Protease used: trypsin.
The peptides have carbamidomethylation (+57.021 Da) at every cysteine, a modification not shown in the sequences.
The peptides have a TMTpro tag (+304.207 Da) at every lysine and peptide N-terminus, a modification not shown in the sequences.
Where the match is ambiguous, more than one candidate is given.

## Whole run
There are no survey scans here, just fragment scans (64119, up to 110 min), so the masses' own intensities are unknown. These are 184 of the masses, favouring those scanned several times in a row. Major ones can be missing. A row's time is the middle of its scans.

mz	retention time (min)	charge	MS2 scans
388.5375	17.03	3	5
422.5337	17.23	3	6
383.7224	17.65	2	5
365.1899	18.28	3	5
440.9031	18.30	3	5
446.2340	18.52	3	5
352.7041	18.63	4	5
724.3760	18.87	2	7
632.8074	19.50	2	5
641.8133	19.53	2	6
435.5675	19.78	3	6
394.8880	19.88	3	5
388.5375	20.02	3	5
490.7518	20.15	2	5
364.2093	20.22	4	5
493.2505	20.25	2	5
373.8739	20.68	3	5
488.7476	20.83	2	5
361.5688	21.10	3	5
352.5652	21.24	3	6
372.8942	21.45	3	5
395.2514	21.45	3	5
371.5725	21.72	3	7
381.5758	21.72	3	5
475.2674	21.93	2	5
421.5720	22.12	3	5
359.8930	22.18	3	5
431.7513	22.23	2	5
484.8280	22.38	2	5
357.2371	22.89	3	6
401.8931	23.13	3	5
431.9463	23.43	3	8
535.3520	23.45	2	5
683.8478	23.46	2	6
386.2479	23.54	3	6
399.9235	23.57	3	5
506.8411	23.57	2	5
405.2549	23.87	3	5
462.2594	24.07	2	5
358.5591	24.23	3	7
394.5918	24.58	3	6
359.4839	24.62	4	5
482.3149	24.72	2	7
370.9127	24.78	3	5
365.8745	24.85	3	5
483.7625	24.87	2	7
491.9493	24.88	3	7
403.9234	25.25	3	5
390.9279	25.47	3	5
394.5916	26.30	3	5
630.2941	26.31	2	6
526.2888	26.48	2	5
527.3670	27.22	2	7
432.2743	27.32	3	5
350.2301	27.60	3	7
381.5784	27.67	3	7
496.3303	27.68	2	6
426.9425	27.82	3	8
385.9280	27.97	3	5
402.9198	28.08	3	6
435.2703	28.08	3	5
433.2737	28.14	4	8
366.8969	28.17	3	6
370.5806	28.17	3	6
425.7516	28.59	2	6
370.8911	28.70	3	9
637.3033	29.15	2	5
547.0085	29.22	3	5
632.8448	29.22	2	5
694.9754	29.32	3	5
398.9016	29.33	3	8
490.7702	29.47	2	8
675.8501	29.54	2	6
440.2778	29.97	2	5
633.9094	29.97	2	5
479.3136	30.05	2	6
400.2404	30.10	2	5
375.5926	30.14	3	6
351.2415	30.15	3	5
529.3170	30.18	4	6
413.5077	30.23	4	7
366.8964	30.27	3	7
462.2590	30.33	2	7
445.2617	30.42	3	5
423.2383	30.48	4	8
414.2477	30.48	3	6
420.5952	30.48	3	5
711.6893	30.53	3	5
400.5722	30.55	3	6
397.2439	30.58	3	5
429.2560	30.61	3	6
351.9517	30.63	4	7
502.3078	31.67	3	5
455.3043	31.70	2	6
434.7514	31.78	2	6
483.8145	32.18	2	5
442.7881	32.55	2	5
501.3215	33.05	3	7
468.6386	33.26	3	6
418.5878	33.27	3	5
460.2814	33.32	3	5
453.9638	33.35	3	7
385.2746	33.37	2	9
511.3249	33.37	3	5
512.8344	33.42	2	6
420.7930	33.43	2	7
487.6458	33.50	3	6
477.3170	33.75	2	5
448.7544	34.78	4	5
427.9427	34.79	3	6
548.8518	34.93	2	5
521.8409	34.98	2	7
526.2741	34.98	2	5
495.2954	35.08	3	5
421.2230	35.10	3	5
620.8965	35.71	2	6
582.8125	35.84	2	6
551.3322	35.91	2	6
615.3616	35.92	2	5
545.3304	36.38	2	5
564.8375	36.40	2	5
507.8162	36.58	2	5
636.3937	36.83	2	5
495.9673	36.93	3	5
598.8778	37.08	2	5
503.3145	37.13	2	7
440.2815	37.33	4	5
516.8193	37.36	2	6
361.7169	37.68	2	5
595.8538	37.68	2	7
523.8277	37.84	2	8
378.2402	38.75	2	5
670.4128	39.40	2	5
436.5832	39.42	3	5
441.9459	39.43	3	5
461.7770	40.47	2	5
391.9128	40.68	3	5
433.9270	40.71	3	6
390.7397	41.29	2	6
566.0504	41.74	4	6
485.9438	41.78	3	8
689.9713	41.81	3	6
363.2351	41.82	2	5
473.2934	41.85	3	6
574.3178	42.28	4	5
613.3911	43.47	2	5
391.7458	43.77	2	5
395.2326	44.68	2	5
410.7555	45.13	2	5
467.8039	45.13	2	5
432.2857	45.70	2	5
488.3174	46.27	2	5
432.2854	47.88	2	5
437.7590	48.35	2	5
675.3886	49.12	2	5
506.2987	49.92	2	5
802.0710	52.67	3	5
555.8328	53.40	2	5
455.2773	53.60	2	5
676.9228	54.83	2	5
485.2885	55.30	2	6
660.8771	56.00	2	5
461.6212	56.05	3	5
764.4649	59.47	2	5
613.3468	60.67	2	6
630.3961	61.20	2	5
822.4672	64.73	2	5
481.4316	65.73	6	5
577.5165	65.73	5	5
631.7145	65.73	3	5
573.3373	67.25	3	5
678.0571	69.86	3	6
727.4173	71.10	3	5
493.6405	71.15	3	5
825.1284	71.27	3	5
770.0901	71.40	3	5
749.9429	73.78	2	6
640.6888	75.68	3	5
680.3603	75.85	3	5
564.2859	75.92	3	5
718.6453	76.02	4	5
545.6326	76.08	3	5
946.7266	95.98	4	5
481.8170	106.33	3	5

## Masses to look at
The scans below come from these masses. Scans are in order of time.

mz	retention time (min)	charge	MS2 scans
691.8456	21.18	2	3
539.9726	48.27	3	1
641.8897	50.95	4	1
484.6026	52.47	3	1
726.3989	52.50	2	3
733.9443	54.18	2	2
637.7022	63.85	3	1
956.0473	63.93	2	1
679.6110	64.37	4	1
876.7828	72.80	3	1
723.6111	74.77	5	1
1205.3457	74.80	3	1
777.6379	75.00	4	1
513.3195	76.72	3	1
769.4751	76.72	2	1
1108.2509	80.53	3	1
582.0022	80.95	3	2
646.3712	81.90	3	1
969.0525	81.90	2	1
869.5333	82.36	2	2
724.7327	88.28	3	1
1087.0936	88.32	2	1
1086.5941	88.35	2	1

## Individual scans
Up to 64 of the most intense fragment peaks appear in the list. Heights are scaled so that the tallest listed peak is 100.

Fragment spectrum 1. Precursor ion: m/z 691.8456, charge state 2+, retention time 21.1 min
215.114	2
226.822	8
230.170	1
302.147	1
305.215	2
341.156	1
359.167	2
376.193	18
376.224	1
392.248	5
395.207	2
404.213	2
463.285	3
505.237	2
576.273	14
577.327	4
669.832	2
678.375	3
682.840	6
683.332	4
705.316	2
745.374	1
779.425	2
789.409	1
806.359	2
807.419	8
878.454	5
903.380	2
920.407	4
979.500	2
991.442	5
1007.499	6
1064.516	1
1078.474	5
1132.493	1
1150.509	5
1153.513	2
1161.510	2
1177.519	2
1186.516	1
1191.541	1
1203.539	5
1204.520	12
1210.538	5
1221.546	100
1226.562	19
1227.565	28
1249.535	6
Interpreted peaks:
215.114: y2-NH3
302.147: y3-NH3
305.215: cleaved tag
359.167: y4-NH3
376.193: y4
392.248: b1
463.285: b2
505.237: y5
576.273: y6
577.327: b3
678.375: b4
682.840: prec-H2O(2+)
683.332: prec-NH3(2+)
705.316: y7
779.425: a5
789.409: b5-H2O
806.359: y8
807.419: b5
878.454: b6
903.380: y9-NH3
920.407: y9
979.500: a7
991.442: y10
1007.499: b7
1064.516: b8
1191.541: b10-NH3
Possible identities:
#1 SANTEAQ(+0.98)GSGR: secure

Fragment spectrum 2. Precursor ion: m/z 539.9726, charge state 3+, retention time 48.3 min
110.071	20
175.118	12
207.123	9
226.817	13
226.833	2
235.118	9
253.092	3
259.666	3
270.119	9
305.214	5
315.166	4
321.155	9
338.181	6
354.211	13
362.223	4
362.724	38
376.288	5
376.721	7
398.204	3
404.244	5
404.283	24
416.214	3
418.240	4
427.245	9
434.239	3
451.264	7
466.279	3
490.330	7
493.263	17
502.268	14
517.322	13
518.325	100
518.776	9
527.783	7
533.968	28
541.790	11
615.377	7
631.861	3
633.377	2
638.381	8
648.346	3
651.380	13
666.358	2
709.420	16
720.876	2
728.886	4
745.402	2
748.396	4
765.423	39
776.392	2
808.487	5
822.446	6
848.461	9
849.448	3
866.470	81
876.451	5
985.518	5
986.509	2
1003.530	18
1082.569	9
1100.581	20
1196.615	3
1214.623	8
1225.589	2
Interpreted peaks:
110.071: Imm-H
175.118: y1
207.123: int(PH-CO)
235.118: int(PH)
305.214: cleaved tag
315.166: int(NSL)
321.155: y2-NH3
338.181: y2
376.288: a1
376.721: b4(2+)
404.283: b1
416.214: int(TNSL)
418.240: b5-H2O(2+)
427.245: b5(2+)
434.239: y3-NH3
451.264: y3
490.330: a2
493.263: y8-H2O(2+)
502.268: y8(2+)
518.325: b2
518.776: b7-H2O(2+)
527.783: b7(2+)
533.968: prec-H2O(3+)
541.790: y9-H2O(2+)
615.377: b3
631.861: b9-H2O(2+)
651.380: y5
748.396: y6-NH3
765.423: y6
848.461: y7-H2O
849.448: y7-NH3
866.470: y7
985.518: y8-H2O
986.509: y8-NH3
1003.530: y8
1082.569: y9-H2O
1100.581: y9
1196.615: y10-H2O
1214.623: y10
Possible identities:
#1 VNPHTNSLIYR: secure

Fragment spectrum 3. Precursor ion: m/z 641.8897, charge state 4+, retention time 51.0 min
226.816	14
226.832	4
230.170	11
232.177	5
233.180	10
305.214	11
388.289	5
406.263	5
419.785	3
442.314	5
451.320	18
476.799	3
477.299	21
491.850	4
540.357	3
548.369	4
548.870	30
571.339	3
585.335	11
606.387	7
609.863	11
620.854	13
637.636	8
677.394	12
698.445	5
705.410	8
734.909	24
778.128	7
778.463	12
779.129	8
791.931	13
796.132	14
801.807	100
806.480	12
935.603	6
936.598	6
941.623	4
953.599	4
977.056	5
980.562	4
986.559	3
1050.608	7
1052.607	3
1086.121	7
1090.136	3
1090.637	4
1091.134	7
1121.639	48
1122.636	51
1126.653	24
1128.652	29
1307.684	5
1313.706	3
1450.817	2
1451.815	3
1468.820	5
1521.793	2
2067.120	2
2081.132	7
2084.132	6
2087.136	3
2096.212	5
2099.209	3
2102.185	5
Interpreted peaks:
305.214: cleaved tag
406.263: b1
419.785: b2(2+)
442.314: y2(2+)
451.320: y1
477.299: b3(2+)
491.850: y3(2+)
540.357: y4-NH3(2+)
548.870: y4(2+)
585.335: b5(2+)
606.387: y5(2+)
620.854: b6(2+)
637.636: prec-NH3(4+)
677.394: b7(2+)
698.445: y7(2+)
705.410: b11(3+)
734.909: b8(2+)
791.931: b9(2+)
806.480: y9(2+)
953.599: b3
1468.820: b8
2096.212: b11-H2O
Possible identities:
#1 TKDSEALDNVKK: secure

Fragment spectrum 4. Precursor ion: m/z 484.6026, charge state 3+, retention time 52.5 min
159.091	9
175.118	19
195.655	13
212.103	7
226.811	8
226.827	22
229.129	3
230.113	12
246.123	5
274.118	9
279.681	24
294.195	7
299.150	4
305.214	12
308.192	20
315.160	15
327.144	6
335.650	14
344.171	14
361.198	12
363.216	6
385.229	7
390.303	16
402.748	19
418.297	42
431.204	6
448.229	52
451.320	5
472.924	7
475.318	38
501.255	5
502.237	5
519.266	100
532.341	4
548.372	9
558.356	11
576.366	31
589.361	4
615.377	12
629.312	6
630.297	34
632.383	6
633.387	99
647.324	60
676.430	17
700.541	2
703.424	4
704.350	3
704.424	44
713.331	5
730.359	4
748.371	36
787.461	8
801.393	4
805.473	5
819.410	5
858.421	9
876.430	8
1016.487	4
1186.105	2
Interpreted peaks:
159.091: Imm-W
175.118: y1
212.103: int(TQ-H2O)
230.113: int(TQ)
246.123: int(SW-CO)
274.118: int(SW)
305.214: cleaved tag
315.160: y5-H2O(2+)
344.171: y2-NH3
361.198: y2
390.303: a1
418.297: b1
431.204: y3-NH3
448.229: y3
475.318: b2
501.255: y4-H2O
502.237: y4-NH3
519.266: y4
548.372: a3
558.356: b3-H2O
576.366: b3
615.377: b4-H2O
629.312: y5-H2O
630.297: y5-NH3
633.387: b4
647.324: y5
676.430: a5
704.424: b5
730.359: y6-H2O
748.371: y6
787.461: b6-H2O
801.393: y7-H2O
805.473: b6
819.410: y7
858.421: y8-H2O
876.430: y8
1016.487: y10-H2O
Possible identities:
#1 IGTGATQASWR: secure

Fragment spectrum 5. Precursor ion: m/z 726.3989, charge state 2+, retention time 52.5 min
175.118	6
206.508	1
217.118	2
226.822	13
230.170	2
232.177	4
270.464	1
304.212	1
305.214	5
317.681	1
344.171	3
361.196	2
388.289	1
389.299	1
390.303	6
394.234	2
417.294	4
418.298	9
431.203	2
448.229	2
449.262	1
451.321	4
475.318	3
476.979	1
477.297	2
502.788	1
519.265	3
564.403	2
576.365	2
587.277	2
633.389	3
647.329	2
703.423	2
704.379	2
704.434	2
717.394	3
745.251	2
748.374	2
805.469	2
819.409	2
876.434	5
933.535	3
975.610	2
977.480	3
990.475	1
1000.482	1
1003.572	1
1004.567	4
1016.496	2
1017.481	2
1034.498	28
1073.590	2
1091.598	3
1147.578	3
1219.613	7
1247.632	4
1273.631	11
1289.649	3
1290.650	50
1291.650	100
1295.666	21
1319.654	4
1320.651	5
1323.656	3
Same neutral mass as scan 4, at another charge and at about the same time. Shared peaks include scan 4's y1, y2, y3, y4, y5, y6, y7 and y8.
Interpreted peaks:
175.118: y1
305.214: cleaved tag
344.171: y2-NH3
361.196: y2
390.303: a1
418.298: b1
431.203: y3-NH3
448.229: y3
475.318: b2
519.265: y4
576.365: b3
633.389: b4
647.329: y5
704.434: b5
717.394: prec-H2O(2+)
748.374: y6
805.469: b6
819.409: y7
876.434: y8
933.535: b7
977.480: y9
1004.567: b8
1016.496: y10-H2O
1017.481: y10-NH3
1034.498: y10
1073.590: b9-H2O
1091.598: b9
Possible identities:
#1 IGTGATQASWR: secure

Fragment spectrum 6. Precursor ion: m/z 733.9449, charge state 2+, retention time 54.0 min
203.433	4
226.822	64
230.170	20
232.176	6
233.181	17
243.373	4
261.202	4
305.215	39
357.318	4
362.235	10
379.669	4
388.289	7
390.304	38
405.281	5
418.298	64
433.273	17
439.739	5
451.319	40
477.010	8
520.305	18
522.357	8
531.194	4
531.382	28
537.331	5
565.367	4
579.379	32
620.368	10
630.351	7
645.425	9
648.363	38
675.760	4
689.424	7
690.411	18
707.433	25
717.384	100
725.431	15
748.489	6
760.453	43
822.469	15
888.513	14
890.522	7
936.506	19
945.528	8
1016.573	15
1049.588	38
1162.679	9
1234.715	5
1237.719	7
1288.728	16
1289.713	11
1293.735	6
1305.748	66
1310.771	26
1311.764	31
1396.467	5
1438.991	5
Interpreted peaks:
305.215: cleaved tag
390.304: a1
418.298: b1
451.319: y1
522.357: y2
531.382: b2
579.379: y3
645.425: b3
689.424: y4-H2O
690.411: y4-NH3
707.433: y4
725.431: prec-NH3(2+)
760.453: b4
822.469: y5
888.513: b5
936.506: y6
945.528: b6
1016.573: b7
1049.588: y7
Possible identities:
#1 ILNDQGAK: secure

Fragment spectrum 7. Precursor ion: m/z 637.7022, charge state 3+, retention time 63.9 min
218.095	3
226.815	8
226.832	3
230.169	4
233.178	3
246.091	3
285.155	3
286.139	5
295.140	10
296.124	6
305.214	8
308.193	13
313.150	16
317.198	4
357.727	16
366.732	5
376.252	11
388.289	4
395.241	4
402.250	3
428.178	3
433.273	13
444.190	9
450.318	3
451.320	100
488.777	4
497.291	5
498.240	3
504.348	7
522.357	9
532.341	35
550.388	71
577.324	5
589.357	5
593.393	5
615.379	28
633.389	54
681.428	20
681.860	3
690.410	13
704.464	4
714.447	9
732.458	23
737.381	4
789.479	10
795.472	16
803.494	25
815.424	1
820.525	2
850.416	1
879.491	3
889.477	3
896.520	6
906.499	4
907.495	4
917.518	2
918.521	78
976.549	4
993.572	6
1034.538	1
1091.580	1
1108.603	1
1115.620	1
Interpreted peaks:
218.095: int(NM-CO)
246.091: int(NM)
286.139: int(VAD)
295.140: int(PTN-H2O)
305.214: cleaved tag
313.150: int(PTN)
376.252: b1
428.178: int(DPTN)
433.273: b2
444.190: int(PTNM)
451.320: y1
488.777: y6-NH3(2+)
497.291: y6(2+)
504.348: a3
532.341: b3
550.388: y2
615.379: b4-H2O
633.389: b4
681.428: y3
681.860: y10-NH3(2+)
704.464: a5
714.447: b5-H2O
732.458: b5
795.472: y4
803.494: b6
879.491: y5-NH3
896.520: y5
918.521: b7
976.549: y6-NH3
993.572: y6
1091.580: y7-NH3
1108.603: y7
Possible identities:
#1 AGVTVADPTNMVK: secure

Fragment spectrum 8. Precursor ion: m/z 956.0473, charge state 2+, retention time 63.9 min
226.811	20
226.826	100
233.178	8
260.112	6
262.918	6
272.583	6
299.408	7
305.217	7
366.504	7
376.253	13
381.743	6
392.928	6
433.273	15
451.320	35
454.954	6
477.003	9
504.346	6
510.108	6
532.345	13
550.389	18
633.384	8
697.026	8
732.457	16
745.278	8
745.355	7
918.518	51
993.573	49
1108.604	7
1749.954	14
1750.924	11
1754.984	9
Same neutral mass as scan 7, in a different charge state and at about the same time. Recurring here: scan 7's b3, b4, b5, b7, y1, y2, y6 and y7.
Interpreted peaks:
305.217: cleaved tag
376.253: b1
433.273: b2
451.320: y1
504.346: a3
532.345: b3
550.389: y2
633.384: b4
732.457: b5
918.518: b7
993.573: y6
1108.604: y7
Possible identities:
#1 AGVTVADPTNMVK: secure

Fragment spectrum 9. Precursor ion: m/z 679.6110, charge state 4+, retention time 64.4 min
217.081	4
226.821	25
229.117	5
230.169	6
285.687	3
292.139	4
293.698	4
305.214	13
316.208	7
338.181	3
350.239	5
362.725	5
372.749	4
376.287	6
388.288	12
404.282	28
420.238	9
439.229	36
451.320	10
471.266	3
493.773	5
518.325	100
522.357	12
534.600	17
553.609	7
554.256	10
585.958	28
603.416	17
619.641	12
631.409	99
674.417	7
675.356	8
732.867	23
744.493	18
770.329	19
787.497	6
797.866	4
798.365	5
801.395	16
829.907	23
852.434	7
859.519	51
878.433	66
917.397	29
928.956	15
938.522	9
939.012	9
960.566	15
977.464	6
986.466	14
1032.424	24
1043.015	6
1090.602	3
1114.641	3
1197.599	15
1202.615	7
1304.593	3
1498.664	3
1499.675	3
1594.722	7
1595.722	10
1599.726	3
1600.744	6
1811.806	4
Interpreted peaks:
217.081: int(DT)
229.117: int(LD)
292.139: int(PGH)
305.214: cleaved tag
338.181: y2
376.287: a1
404.282: b1
439.229: y3
518.325: b2
534.600: y10(3+)
553.609: y11(3+)
554.256: y4
585.958: y12(3+)
603.416: a3
619.641: y13(3+)
631.409: b3
675.356: prec-NH3(4+)
732.867: y9(2+)
744.493: b4
770.329: y6
801.395: y10(2+)
829.907: y11(2+)
859.519: b5
878.433: y12(2+)
917.397: y7
928.956: y13(2+)
960.566: b6
977.464: y14-H2O(2+)
986.466: y14(2+)
1032.424: y8
1043.015: y15(2+)
1114.641: b8
Possible identities:
#1 VNLLDTPGHKDFSEDTYR: secure

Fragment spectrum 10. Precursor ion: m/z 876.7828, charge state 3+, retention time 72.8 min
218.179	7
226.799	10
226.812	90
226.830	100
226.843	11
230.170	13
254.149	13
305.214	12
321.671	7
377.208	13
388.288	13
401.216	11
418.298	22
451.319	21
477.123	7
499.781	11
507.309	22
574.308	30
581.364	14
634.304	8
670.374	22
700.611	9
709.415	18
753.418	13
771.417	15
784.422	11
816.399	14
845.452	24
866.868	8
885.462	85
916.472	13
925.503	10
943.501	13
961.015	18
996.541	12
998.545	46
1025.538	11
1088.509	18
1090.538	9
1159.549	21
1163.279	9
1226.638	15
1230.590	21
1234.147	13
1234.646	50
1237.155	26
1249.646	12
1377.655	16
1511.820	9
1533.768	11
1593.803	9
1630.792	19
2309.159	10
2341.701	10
Interpreted peaks:
254.149: int(PGV)
305.214: cleaved tag
401.216: int(PGVF)
507.309: b2
574.308: y4
670.374: b3
753.418: b4-H2O
771.417: b4
885.462: b5
916.472: y7
998.545: b6
1088.509: y9
1159.549: y10
1230.590: y11
1234.646: b9-NH3
1377.655: y12
1630.792: y15
Possible identities:
#1 TTYTNIPGVFAAGDVQDHVYR: secure

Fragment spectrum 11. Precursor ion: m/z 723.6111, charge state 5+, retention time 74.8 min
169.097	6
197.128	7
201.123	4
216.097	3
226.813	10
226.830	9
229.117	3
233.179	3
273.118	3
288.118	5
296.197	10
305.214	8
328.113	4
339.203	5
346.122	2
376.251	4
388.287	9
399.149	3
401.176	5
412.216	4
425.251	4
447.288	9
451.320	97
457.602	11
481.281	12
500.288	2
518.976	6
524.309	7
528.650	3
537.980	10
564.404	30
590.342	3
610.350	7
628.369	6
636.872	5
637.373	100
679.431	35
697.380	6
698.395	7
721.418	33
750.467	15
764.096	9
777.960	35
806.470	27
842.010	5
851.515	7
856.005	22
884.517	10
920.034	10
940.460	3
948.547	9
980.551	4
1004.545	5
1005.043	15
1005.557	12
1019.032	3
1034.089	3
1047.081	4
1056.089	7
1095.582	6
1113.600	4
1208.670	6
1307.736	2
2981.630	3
Interpreted peaks:
169.097: int(PA)
197.128: int(PV)
201.123: int(ID-CO)
216.097: int(NT)
229.117: int(ID)
273.118: int(GNT)
288.118: int(TAD)
296.197: int(PVV)
305.214: cleaved tag
328.113: int(DET-H2O)
339.203: int(PAIG)
346.122: int(DET)
376.251: b1
412.216: int(NTPV)
447.288: b2
451.320: y1
524.309: int(PVVID)
564.404: y2
610.350: b3
628.369: b7-H2O(2+)
637.373: b7(2+)
679.431: y3
697.380: b4
721.418: b9(2+)
750.467: y4
777.960: b10(2+)
806.470: b11(2+)
851.515: y5
856.005: b12(2+)
884.517: b13(2+)
920.034: b14(2+)
948.547: b15(2+)
980.551: y6
1005.557: b16(2+)
1047.081: b17-H2O(2+)
1056.089: b17(2+)
1095.582: y7
1208.670: y8
1307.736: y9
Possible identities:
#1 AAYSSGKPAIGVGAGNTPVVIDETADIK: secure

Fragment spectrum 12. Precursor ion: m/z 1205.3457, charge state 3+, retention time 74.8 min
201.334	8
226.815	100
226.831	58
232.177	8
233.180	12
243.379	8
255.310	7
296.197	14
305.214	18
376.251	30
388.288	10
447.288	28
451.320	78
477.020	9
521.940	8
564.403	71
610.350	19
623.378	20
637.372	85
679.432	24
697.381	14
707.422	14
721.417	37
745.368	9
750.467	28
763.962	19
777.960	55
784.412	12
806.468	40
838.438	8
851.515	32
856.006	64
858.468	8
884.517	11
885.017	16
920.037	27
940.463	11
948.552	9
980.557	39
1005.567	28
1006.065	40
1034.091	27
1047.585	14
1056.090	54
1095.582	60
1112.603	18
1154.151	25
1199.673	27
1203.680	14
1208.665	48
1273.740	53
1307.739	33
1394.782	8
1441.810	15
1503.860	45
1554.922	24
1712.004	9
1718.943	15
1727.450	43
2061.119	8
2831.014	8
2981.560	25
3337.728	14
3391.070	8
Same neutral mass as scan 11, in a different charge state and at about the same time. Recurring here: scan 11's y2, y3, y4, y5, y6, y7, y8 and y9.
Interpreted peaks:
296.197: int(PVV)
305.214: cleaved tag
376.251: b1
447.288: b2
451.320: y1
564.403: y2
610.350: b3
637.372: b7(2+)
679.432: y3
697.381: b4
721.417: b9(2+)
750.467: y4
777.960: b10(2+)
784.412: b5
806.468: b11(2+)
851.515: y5
856.006: b12(2+)
884.517: b13(2+)
885.017: b13(2+) 13C
920.037: b14(2+)
948.552: b15(2+)
980.557: y6
1005.567: b16(2+)
1006.065: b16(2+) 13C
1047.585: b17-NH3(2+)
1056.090: b17(2+)
1095.582: y7
1154.151: b19(2+)
1199.673: prec-NH3(3+)
1203.680: b20(2+)
1208.665: y8
1273.740: b7
1307.739: y9
1503.860: y11
1554.922: b10
1718.943: y13
Possible identities:
#1 AAYSSGKPAIGVGAGNTPVVIDETADIK: secure

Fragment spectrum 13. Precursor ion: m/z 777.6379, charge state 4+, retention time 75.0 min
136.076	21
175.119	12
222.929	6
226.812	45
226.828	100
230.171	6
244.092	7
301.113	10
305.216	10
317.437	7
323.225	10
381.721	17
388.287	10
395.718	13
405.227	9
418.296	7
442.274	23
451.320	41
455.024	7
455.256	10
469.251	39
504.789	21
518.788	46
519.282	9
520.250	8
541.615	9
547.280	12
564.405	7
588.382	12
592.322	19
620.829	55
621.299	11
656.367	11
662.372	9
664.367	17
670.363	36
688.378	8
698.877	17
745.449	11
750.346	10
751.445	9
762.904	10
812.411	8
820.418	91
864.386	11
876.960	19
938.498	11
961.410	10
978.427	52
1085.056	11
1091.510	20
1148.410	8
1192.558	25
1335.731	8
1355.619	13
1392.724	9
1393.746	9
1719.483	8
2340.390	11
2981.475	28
Interpreted peaks:
136.076: Imm-Y
175.119: y1
244.092: int(QD)
301.113: int(GQD)
305.216: cleaved tag
395.718: b4(2+)
405.227: y3
442.274: b1
469.251: b5(2+)
518.788: b6(2+)
520.250: y4
547.280: b12(3+)
592.322: b7(2+)
620.829: b8(2+)
621.299: y5
670.363: b9(2+)
698.877: b10(2+)
750.346: y6
762.904: b11(2+)
820.418: b12(2+)
864.386: y7
876.960: b13(2+)
961.410: y8-NH3
978.427: y8
1091.510: y9
1192.558: y10
1355.619: y11
Possible identities:
#1 HPNHFVFGVGQDLYTINNETDMVR: secure

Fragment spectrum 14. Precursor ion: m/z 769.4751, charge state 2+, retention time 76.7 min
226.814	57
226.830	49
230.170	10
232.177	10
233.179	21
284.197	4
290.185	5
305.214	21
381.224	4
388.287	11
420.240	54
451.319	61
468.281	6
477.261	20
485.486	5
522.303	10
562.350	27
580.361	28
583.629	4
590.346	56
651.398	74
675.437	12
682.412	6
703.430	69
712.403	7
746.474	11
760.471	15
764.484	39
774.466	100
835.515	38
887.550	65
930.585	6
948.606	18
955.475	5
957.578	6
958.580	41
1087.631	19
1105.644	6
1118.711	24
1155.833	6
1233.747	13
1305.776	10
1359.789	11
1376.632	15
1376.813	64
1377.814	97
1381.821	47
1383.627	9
Interpreted peaks:
284.197: int(GLL)
305.214: cleaved tag
420.240: b1
451.319: y1
477.261: b2
562.350: a3
580.361: y2
590.346: b3
651.398: y3
675.437: a4
703.430: b4
746.474: y4-H2O
760.471: prec-H2O(2+)
764.484: y4
774.466: b5
835.515: y5
887.550: b6
930.585: y6-H2O
948.606: y6
958.580: b7
1087.631: b8
1118.711: y8
Possible identities:
#1 DGLLAIAEK: secure

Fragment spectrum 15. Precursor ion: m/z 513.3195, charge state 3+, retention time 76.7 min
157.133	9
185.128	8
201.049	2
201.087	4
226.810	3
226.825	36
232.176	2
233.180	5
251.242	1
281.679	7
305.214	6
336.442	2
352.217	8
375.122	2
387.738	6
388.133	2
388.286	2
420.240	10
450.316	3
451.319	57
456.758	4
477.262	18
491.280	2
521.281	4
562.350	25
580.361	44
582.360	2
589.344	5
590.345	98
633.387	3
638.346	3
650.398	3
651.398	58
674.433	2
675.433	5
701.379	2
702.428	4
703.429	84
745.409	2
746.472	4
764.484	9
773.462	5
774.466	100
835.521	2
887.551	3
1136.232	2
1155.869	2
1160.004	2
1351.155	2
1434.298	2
Same neutral mass as scan 14, at another charge and at about the same time. Shared peaks include scan 14's b4, b5, b6, y1, y2, y3, y4 and y5.
Interpreted peaks:
157.133: int(LA-CO)
185.128: int(LA)
201.087: int(AE)
281.679: y2-H2O(2+)
305.214: cleaved tag
420.240: b1
451.319: y1
477.262: b2
562.350: a3
580.361: y2
590.345: b3
633.387: y3-H2O
651.398: y3
675.433: a4
703.429: b4
746.472: y4-H2O
764.484: y4
774.466: b5
835.521: y5
887.551: b6
Possible identities:
#1 DGLLAIAEK: secure

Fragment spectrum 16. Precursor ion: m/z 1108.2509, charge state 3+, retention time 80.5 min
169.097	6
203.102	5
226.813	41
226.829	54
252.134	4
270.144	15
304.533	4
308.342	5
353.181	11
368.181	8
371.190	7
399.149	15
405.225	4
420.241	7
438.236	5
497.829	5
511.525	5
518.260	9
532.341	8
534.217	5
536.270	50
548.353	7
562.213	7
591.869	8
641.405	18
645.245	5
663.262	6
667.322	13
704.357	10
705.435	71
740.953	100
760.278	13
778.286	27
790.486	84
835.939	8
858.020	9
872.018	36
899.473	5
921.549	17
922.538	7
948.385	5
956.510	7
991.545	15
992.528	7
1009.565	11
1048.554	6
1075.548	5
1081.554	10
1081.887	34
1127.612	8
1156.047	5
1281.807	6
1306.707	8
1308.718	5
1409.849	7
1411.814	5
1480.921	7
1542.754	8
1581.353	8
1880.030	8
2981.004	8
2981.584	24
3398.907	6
Interpreted peaks:
169.097: int(PA)
203.102: int(TT)
252.134: int(PAT-H2O)
270.144: int(PAT)
368.181: y3
371.190: int(PATT)
399.149: int(PADD)
438.236: int(PAPAT)
497.829: b4(2+)
518.260: y5-H2O
536.270: y5
548.353: b5(2+)
562.213: int(PADDY)
591.869: b6(2+)
641.405: b7(2+)
663.262: int(PADDYT)
704.357: y7
705.435: b8(2+)
740.953: b9(2+)
790.486: b10(2+)
872.018: b11(2+)
921.549: b12(2+)
1281.807: b7
1409.849: b8
Possible identities:
#1 KGSITSVQAVYVPADDYTDPAPATTF: probable

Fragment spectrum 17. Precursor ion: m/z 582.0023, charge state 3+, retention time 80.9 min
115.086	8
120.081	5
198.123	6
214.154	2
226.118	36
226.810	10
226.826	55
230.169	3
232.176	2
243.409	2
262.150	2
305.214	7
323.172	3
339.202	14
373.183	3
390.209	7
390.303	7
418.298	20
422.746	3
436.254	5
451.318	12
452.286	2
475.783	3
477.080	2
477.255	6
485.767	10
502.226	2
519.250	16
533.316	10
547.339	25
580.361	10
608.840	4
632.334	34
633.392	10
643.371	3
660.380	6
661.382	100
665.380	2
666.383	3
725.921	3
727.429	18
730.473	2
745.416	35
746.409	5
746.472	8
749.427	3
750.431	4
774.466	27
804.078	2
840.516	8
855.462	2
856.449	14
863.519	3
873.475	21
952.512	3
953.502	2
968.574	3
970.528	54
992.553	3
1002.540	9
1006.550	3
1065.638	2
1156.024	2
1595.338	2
Interpreted peaks:
198.123: int(PQ-CO)
226.118: int(PQ)
262.150: y2
305.214: cleaved tag
339.202: int(IPQ)
373.183: y3-NH3
390.209: y3
390.303: a1
418.298: b1
452.286: int(IPQI)
477.255: y8-NH3(2+)
485.767: y8(2+)
502.226: y4-NH3
519.250: y4
547.339: b2
632.334: y5
633.392: a3
643.371: b3-H2O
661.382: b3
745.416: y6
746.472: a4
774.466: b4
855.462: y7-H2O
856.449: y7-NH3
873.475: y7
952.512: y8-H2O
953.502: y8-NH3
970.528: y8
Possible identities:
#1 IENIPQILEQSR: secure

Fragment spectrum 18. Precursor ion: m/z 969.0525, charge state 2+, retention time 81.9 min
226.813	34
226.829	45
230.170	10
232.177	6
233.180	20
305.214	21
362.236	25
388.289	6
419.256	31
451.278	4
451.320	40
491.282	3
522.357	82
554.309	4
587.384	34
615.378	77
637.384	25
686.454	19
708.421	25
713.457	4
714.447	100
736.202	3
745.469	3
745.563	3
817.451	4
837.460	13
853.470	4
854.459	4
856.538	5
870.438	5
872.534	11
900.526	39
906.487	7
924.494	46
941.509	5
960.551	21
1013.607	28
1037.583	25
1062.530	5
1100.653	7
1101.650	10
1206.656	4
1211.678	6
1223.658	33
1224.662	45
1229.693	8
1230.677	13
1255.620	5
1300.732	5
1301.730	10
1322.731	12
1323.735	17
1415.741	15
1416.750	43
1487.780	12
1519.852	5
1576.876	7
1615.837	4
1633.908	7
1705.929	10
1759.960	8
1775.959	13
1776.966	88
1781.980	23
Interpreted peaks:
305.214: cleaved tag
362.236: b1
419.256: b2
451.320: y1
522.357: y2
587.384: a4
615.378: b4
637.384: y3
686.454: a5
708.421: y4
714.447: b5
837.460: y5
872.534: a6
900.526: b6
906.487: y6-H2O
924.494: y6
1013.607: b7
1037.583: y7
1100.653: b8
1211.678: b9-H2O
1223.658: y8
1224.662: y8 13C
1229.693: b9
1300.732: b10
1322.731: y9
1323.735: y9 13C
1415.741: b11
Possible identities:
#1 GGPVVWLSEADAK: secure

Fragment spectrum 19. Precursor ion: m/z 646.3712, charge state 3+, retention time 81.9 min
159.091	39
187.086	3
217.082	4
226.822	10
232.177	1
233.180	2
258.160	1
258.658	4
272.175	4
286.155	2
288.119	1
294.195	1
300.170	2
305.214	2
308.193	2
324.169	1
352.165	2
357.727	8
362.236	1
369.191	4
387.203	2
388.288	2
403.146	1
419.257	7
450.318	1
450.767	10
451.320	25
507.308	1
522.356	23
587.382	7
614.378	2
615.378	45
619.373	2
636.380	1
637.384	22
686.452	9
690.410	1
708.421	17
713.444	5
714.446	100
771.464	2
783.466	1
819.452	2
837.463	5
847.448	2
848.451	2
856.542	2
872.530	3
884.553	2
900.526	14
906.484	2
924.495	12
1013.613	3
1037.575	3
Same neutral mass as scan 18, at another charge and at about the same time. Recurring here: scan 18's b7, y1, y2, y3, y4, y5, y6 and y7.
Interpreted peaks:
159.091: Imm-W
217.082: int(SE)
258.160: int(VW-CO)
272.175: int(WL-CO)
286.155: int(VW)
288.119: int(SEA)
300.170: int(WL)
305.214: cleaved tag
362.236: b1
369.191: int(WLS-H2O)
387.203: int(WLS)
403.146: int(SEAD)
419.257: b2
451.320: y1
522.356: y2
587.382: a4
615.378: b4
619.373: y3-H2O
637.384: y3
686.452: a5
690.410: y4-H2O
708.421: y4
714.446: b5
819.452: y5-H2O
837.463: y5
872.530: a6
900.526: b6
906.484: y6-H2O
924.495: y6
1013.613: b7
1037.575: y7
Possible identities:
#1 GGPVVWLSEADAK: secure

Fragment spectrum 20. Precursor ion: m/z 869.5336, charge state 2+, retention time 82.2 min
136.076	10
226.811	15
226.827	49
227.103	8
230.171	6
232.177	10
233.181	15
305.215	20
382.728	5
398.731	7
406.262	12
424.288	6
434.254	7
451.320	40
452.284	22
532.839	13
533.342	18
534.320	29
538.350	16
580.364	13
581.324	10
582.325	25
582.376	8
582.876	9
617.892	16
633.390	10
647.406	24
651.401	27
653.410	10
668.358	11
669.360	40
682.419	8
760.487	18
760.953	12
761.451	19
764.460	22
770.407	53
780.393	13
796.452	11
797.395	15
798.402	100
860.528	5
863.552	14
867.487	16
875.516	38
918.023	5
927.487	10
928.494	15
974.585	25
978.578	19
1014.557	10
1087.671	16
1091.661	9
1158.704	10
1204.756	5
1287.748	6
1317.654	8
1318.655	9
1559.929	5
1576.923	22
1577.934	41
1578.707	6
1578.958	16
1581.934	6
Interpreted peaks:
305.215: cleaved tag
406.262: b1
451.320: y1
534.320: b2
580.364: y2
633.390: y3-H2O
647.406: b3
651.401: y3
760.487: b4
860.528: prec-H2O(2+)
863.552: y5
875.516: b5
974.585: b6
978.578: y6
1087.671: b7
1091.661: y7
1158.704: b8
1204.756: y8
1287.748: b9
Possible identities:
#1 TQLIDVIAEK: secure

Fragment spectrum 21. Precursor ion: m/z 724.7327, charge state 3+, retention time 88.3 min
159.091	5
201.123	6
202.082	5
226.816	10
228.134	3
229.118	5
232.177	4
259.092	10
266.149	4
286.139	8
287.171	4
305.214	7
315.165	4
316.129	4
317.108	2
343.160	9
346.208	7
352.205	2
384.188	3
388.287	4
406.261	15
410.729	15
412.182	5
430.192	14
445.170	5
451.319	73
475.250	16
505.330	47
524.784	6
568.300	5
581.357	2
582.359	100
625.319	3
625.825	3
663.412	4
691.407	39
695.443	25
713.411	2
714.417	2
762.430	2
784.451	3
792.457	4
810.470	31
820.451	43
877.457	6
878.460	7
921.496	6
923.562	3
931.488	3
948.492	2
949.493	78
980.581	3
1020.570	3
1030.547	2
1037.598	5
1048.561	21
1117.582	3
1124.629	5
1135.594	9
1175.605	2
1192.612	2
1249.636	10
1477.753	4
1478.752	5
Interpreted peaks:
159.091: Imm-W
201.123: int(EV-CO)
202.082: int(SGG)
228.134: int(GGL)
229.118: int(EV)
259.092: int(EE)
286.139: int(GLD)
305.214: cleaved tag
315.165: int(SGGL)
316.129: int(WE)
343.160: int(GGLD)
406.261: b1
445.170: int(WEE)
451.319: y1
505.330: b2
582.359: y2
663.412: a3
691.407: b3
695.443: y3
792.457: y4-H2O
810.470: y4
820.451: b4
921.496: a5
923.562: y5
931.488: b5-H2O
949.493: b5
980.581: y6
1020.570: y7-NH3
1030.547: b6-H2O
1037.598: y7
1048.561: b6
1117.582: b7-H2O
1124.629: y8
1135.594: b7
1192.612: b8
1249.636: b9
1477.753: b11
1478.752: b11 13C
Possible identities:
#1 TVWEEVSGGLDIMK: secure
Likely also present: DATGIDPVSLIAFDK [z=3] - y3 713.411, b5 762.430, y4 784.451, b6 877.457

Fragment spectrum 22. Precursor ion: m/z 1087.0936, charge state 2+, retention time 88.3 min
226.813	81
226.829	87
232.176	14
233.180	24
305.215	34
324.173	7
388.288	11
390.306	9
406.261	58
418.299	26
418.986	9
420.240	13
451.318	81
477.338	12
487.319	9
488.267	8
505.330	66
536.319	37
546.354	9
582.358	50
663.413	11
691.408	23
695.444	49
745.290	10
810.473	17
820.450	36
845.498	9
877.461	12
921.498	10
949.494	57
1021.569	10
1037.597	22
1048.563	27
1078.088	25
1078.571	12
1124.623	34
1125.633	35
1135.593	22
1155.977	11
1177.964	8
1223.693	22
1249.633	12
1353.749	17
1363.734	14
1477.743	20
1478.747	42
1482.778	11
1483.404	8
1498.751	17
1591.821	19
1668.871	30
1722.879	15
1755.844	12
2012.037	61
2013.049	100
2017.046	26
Interpreted peaks:
305.215: cleaved tag
406.261: b1
451.318: y1
477.338: a2
487.319: b2-H2O
505.330: b2
582.358: y2
663.413: a3
691.408: b3
695.444: y3
810.473: y4
820.450: b4
921.498: a5
949.494: b5
1037.597: y7
1048.563: b6
1078.088: prec-NH3(2+)
1124.623: y8
1125.633: y8 13C
1135.593: b7
1223.693: y9
1249.633: b9
1477.743: b11
1478.747: b11 13C
Possible identities:
#1 TVWEEVSGGLDIMK picked at isotope +1: secure

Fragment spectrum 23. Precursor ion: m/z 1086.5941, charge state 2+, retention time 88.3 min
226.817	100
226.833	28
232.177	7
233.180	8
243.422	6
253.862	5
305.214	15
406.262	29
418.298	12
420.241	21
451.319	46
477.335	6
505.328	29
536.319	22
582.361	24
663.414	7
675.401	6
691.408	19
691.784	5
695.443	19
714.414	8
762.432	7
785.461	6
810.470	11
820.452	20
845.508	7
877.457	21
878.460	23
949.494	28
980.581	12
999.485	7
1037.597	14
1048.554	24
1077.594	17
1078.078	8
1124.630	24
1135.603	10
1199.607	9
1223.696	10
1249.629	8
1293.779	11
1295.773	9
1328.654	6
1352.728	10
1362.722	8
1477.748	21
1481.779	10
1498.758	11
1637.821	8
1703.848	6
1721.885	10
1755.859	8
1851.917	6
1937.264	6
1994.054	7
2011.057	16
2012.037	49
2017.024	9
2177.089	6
The same neutral mass as scan 21, at another charge and at about the same time. Shared peaks include that scan's b11, y1, y2, y3, y4, y6, y7 and y8.
Interpreted peaks:
305.214: cleaved tag
406.262: b1
451.319: y1
477.335: a2
505.328: b2
582.361: y2
663.414: a3
691.408: b3
695.443: y3
810.470: y4
820.452: b4
949.494: b5
980.581: y6
1037.597: y7
1048.554: b6
1077.594: prec-H2O(2+)
1078.078: prec-NH3(2+)
1124.630: y8
1135.603: b7
1223.696: y9
1249.629: b9
1352.728: y10
1362.722: b10
1477.748: b11
1481.779: y11
1703.848: b13-H2O
1721.885: b13
Possible identities:
#1 TVWEEVSGGLDIMK: secure
Likely also present: IQEGIESLGGYADIFTR [z=2] - y4 536.319, b3 675.401, b5 845.508, y9 999.485, y11 1199.607, y12 1328.654, y14 1498.758, y16 1755.859

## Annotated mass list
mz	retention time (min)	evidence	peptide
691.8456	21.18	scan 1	SANTEAQ(+0.98)GSGR
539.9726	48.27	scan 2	VNPHTNSLIYR
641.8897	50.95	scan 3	TKDSEALDNVKK
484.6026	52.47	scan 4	IGTGATQASWR
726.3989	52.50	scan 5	IGTGATQASWR
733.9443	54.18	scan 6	ILNDQGAK
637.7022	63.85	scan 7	AGVTVADPTNMVK
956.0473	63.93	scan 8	AGVTVADPTNMVK
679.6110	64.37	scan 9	VNLLDTPGHKDFSEDTYR
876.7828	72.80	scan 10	TTYTNIPGVFAAGDVQDHVYR
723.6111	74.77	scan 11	AAYSSGKPAIGVGAGNTPVVIDETADIK
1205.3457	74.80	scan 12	AAYSSGKPAIGVGAGNTPVVIDETADIK
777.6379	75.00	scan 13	HPNHFVFGVGQDLYTINNETDMVR
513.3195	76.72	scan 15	DGLLAIAEK
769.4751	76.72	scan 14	DGLLAIAEK
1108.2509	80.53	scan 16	KGSITSVQAVYVPADDYTDPAPATTF
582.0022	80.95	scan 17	IENIPQILEQSR
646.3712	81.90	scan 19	GGPVVWLSEADAK
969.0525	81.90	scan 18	GGPVVWLSEADAK
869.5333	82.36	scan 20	TQLIDVIAEK
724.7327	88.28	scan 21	TVWEEVSGGLDIMK
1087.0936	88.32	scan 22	TVWEEVSGGLDIMK picked at isotope +1
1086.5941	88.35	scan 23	TVWEEVSGGLDIMK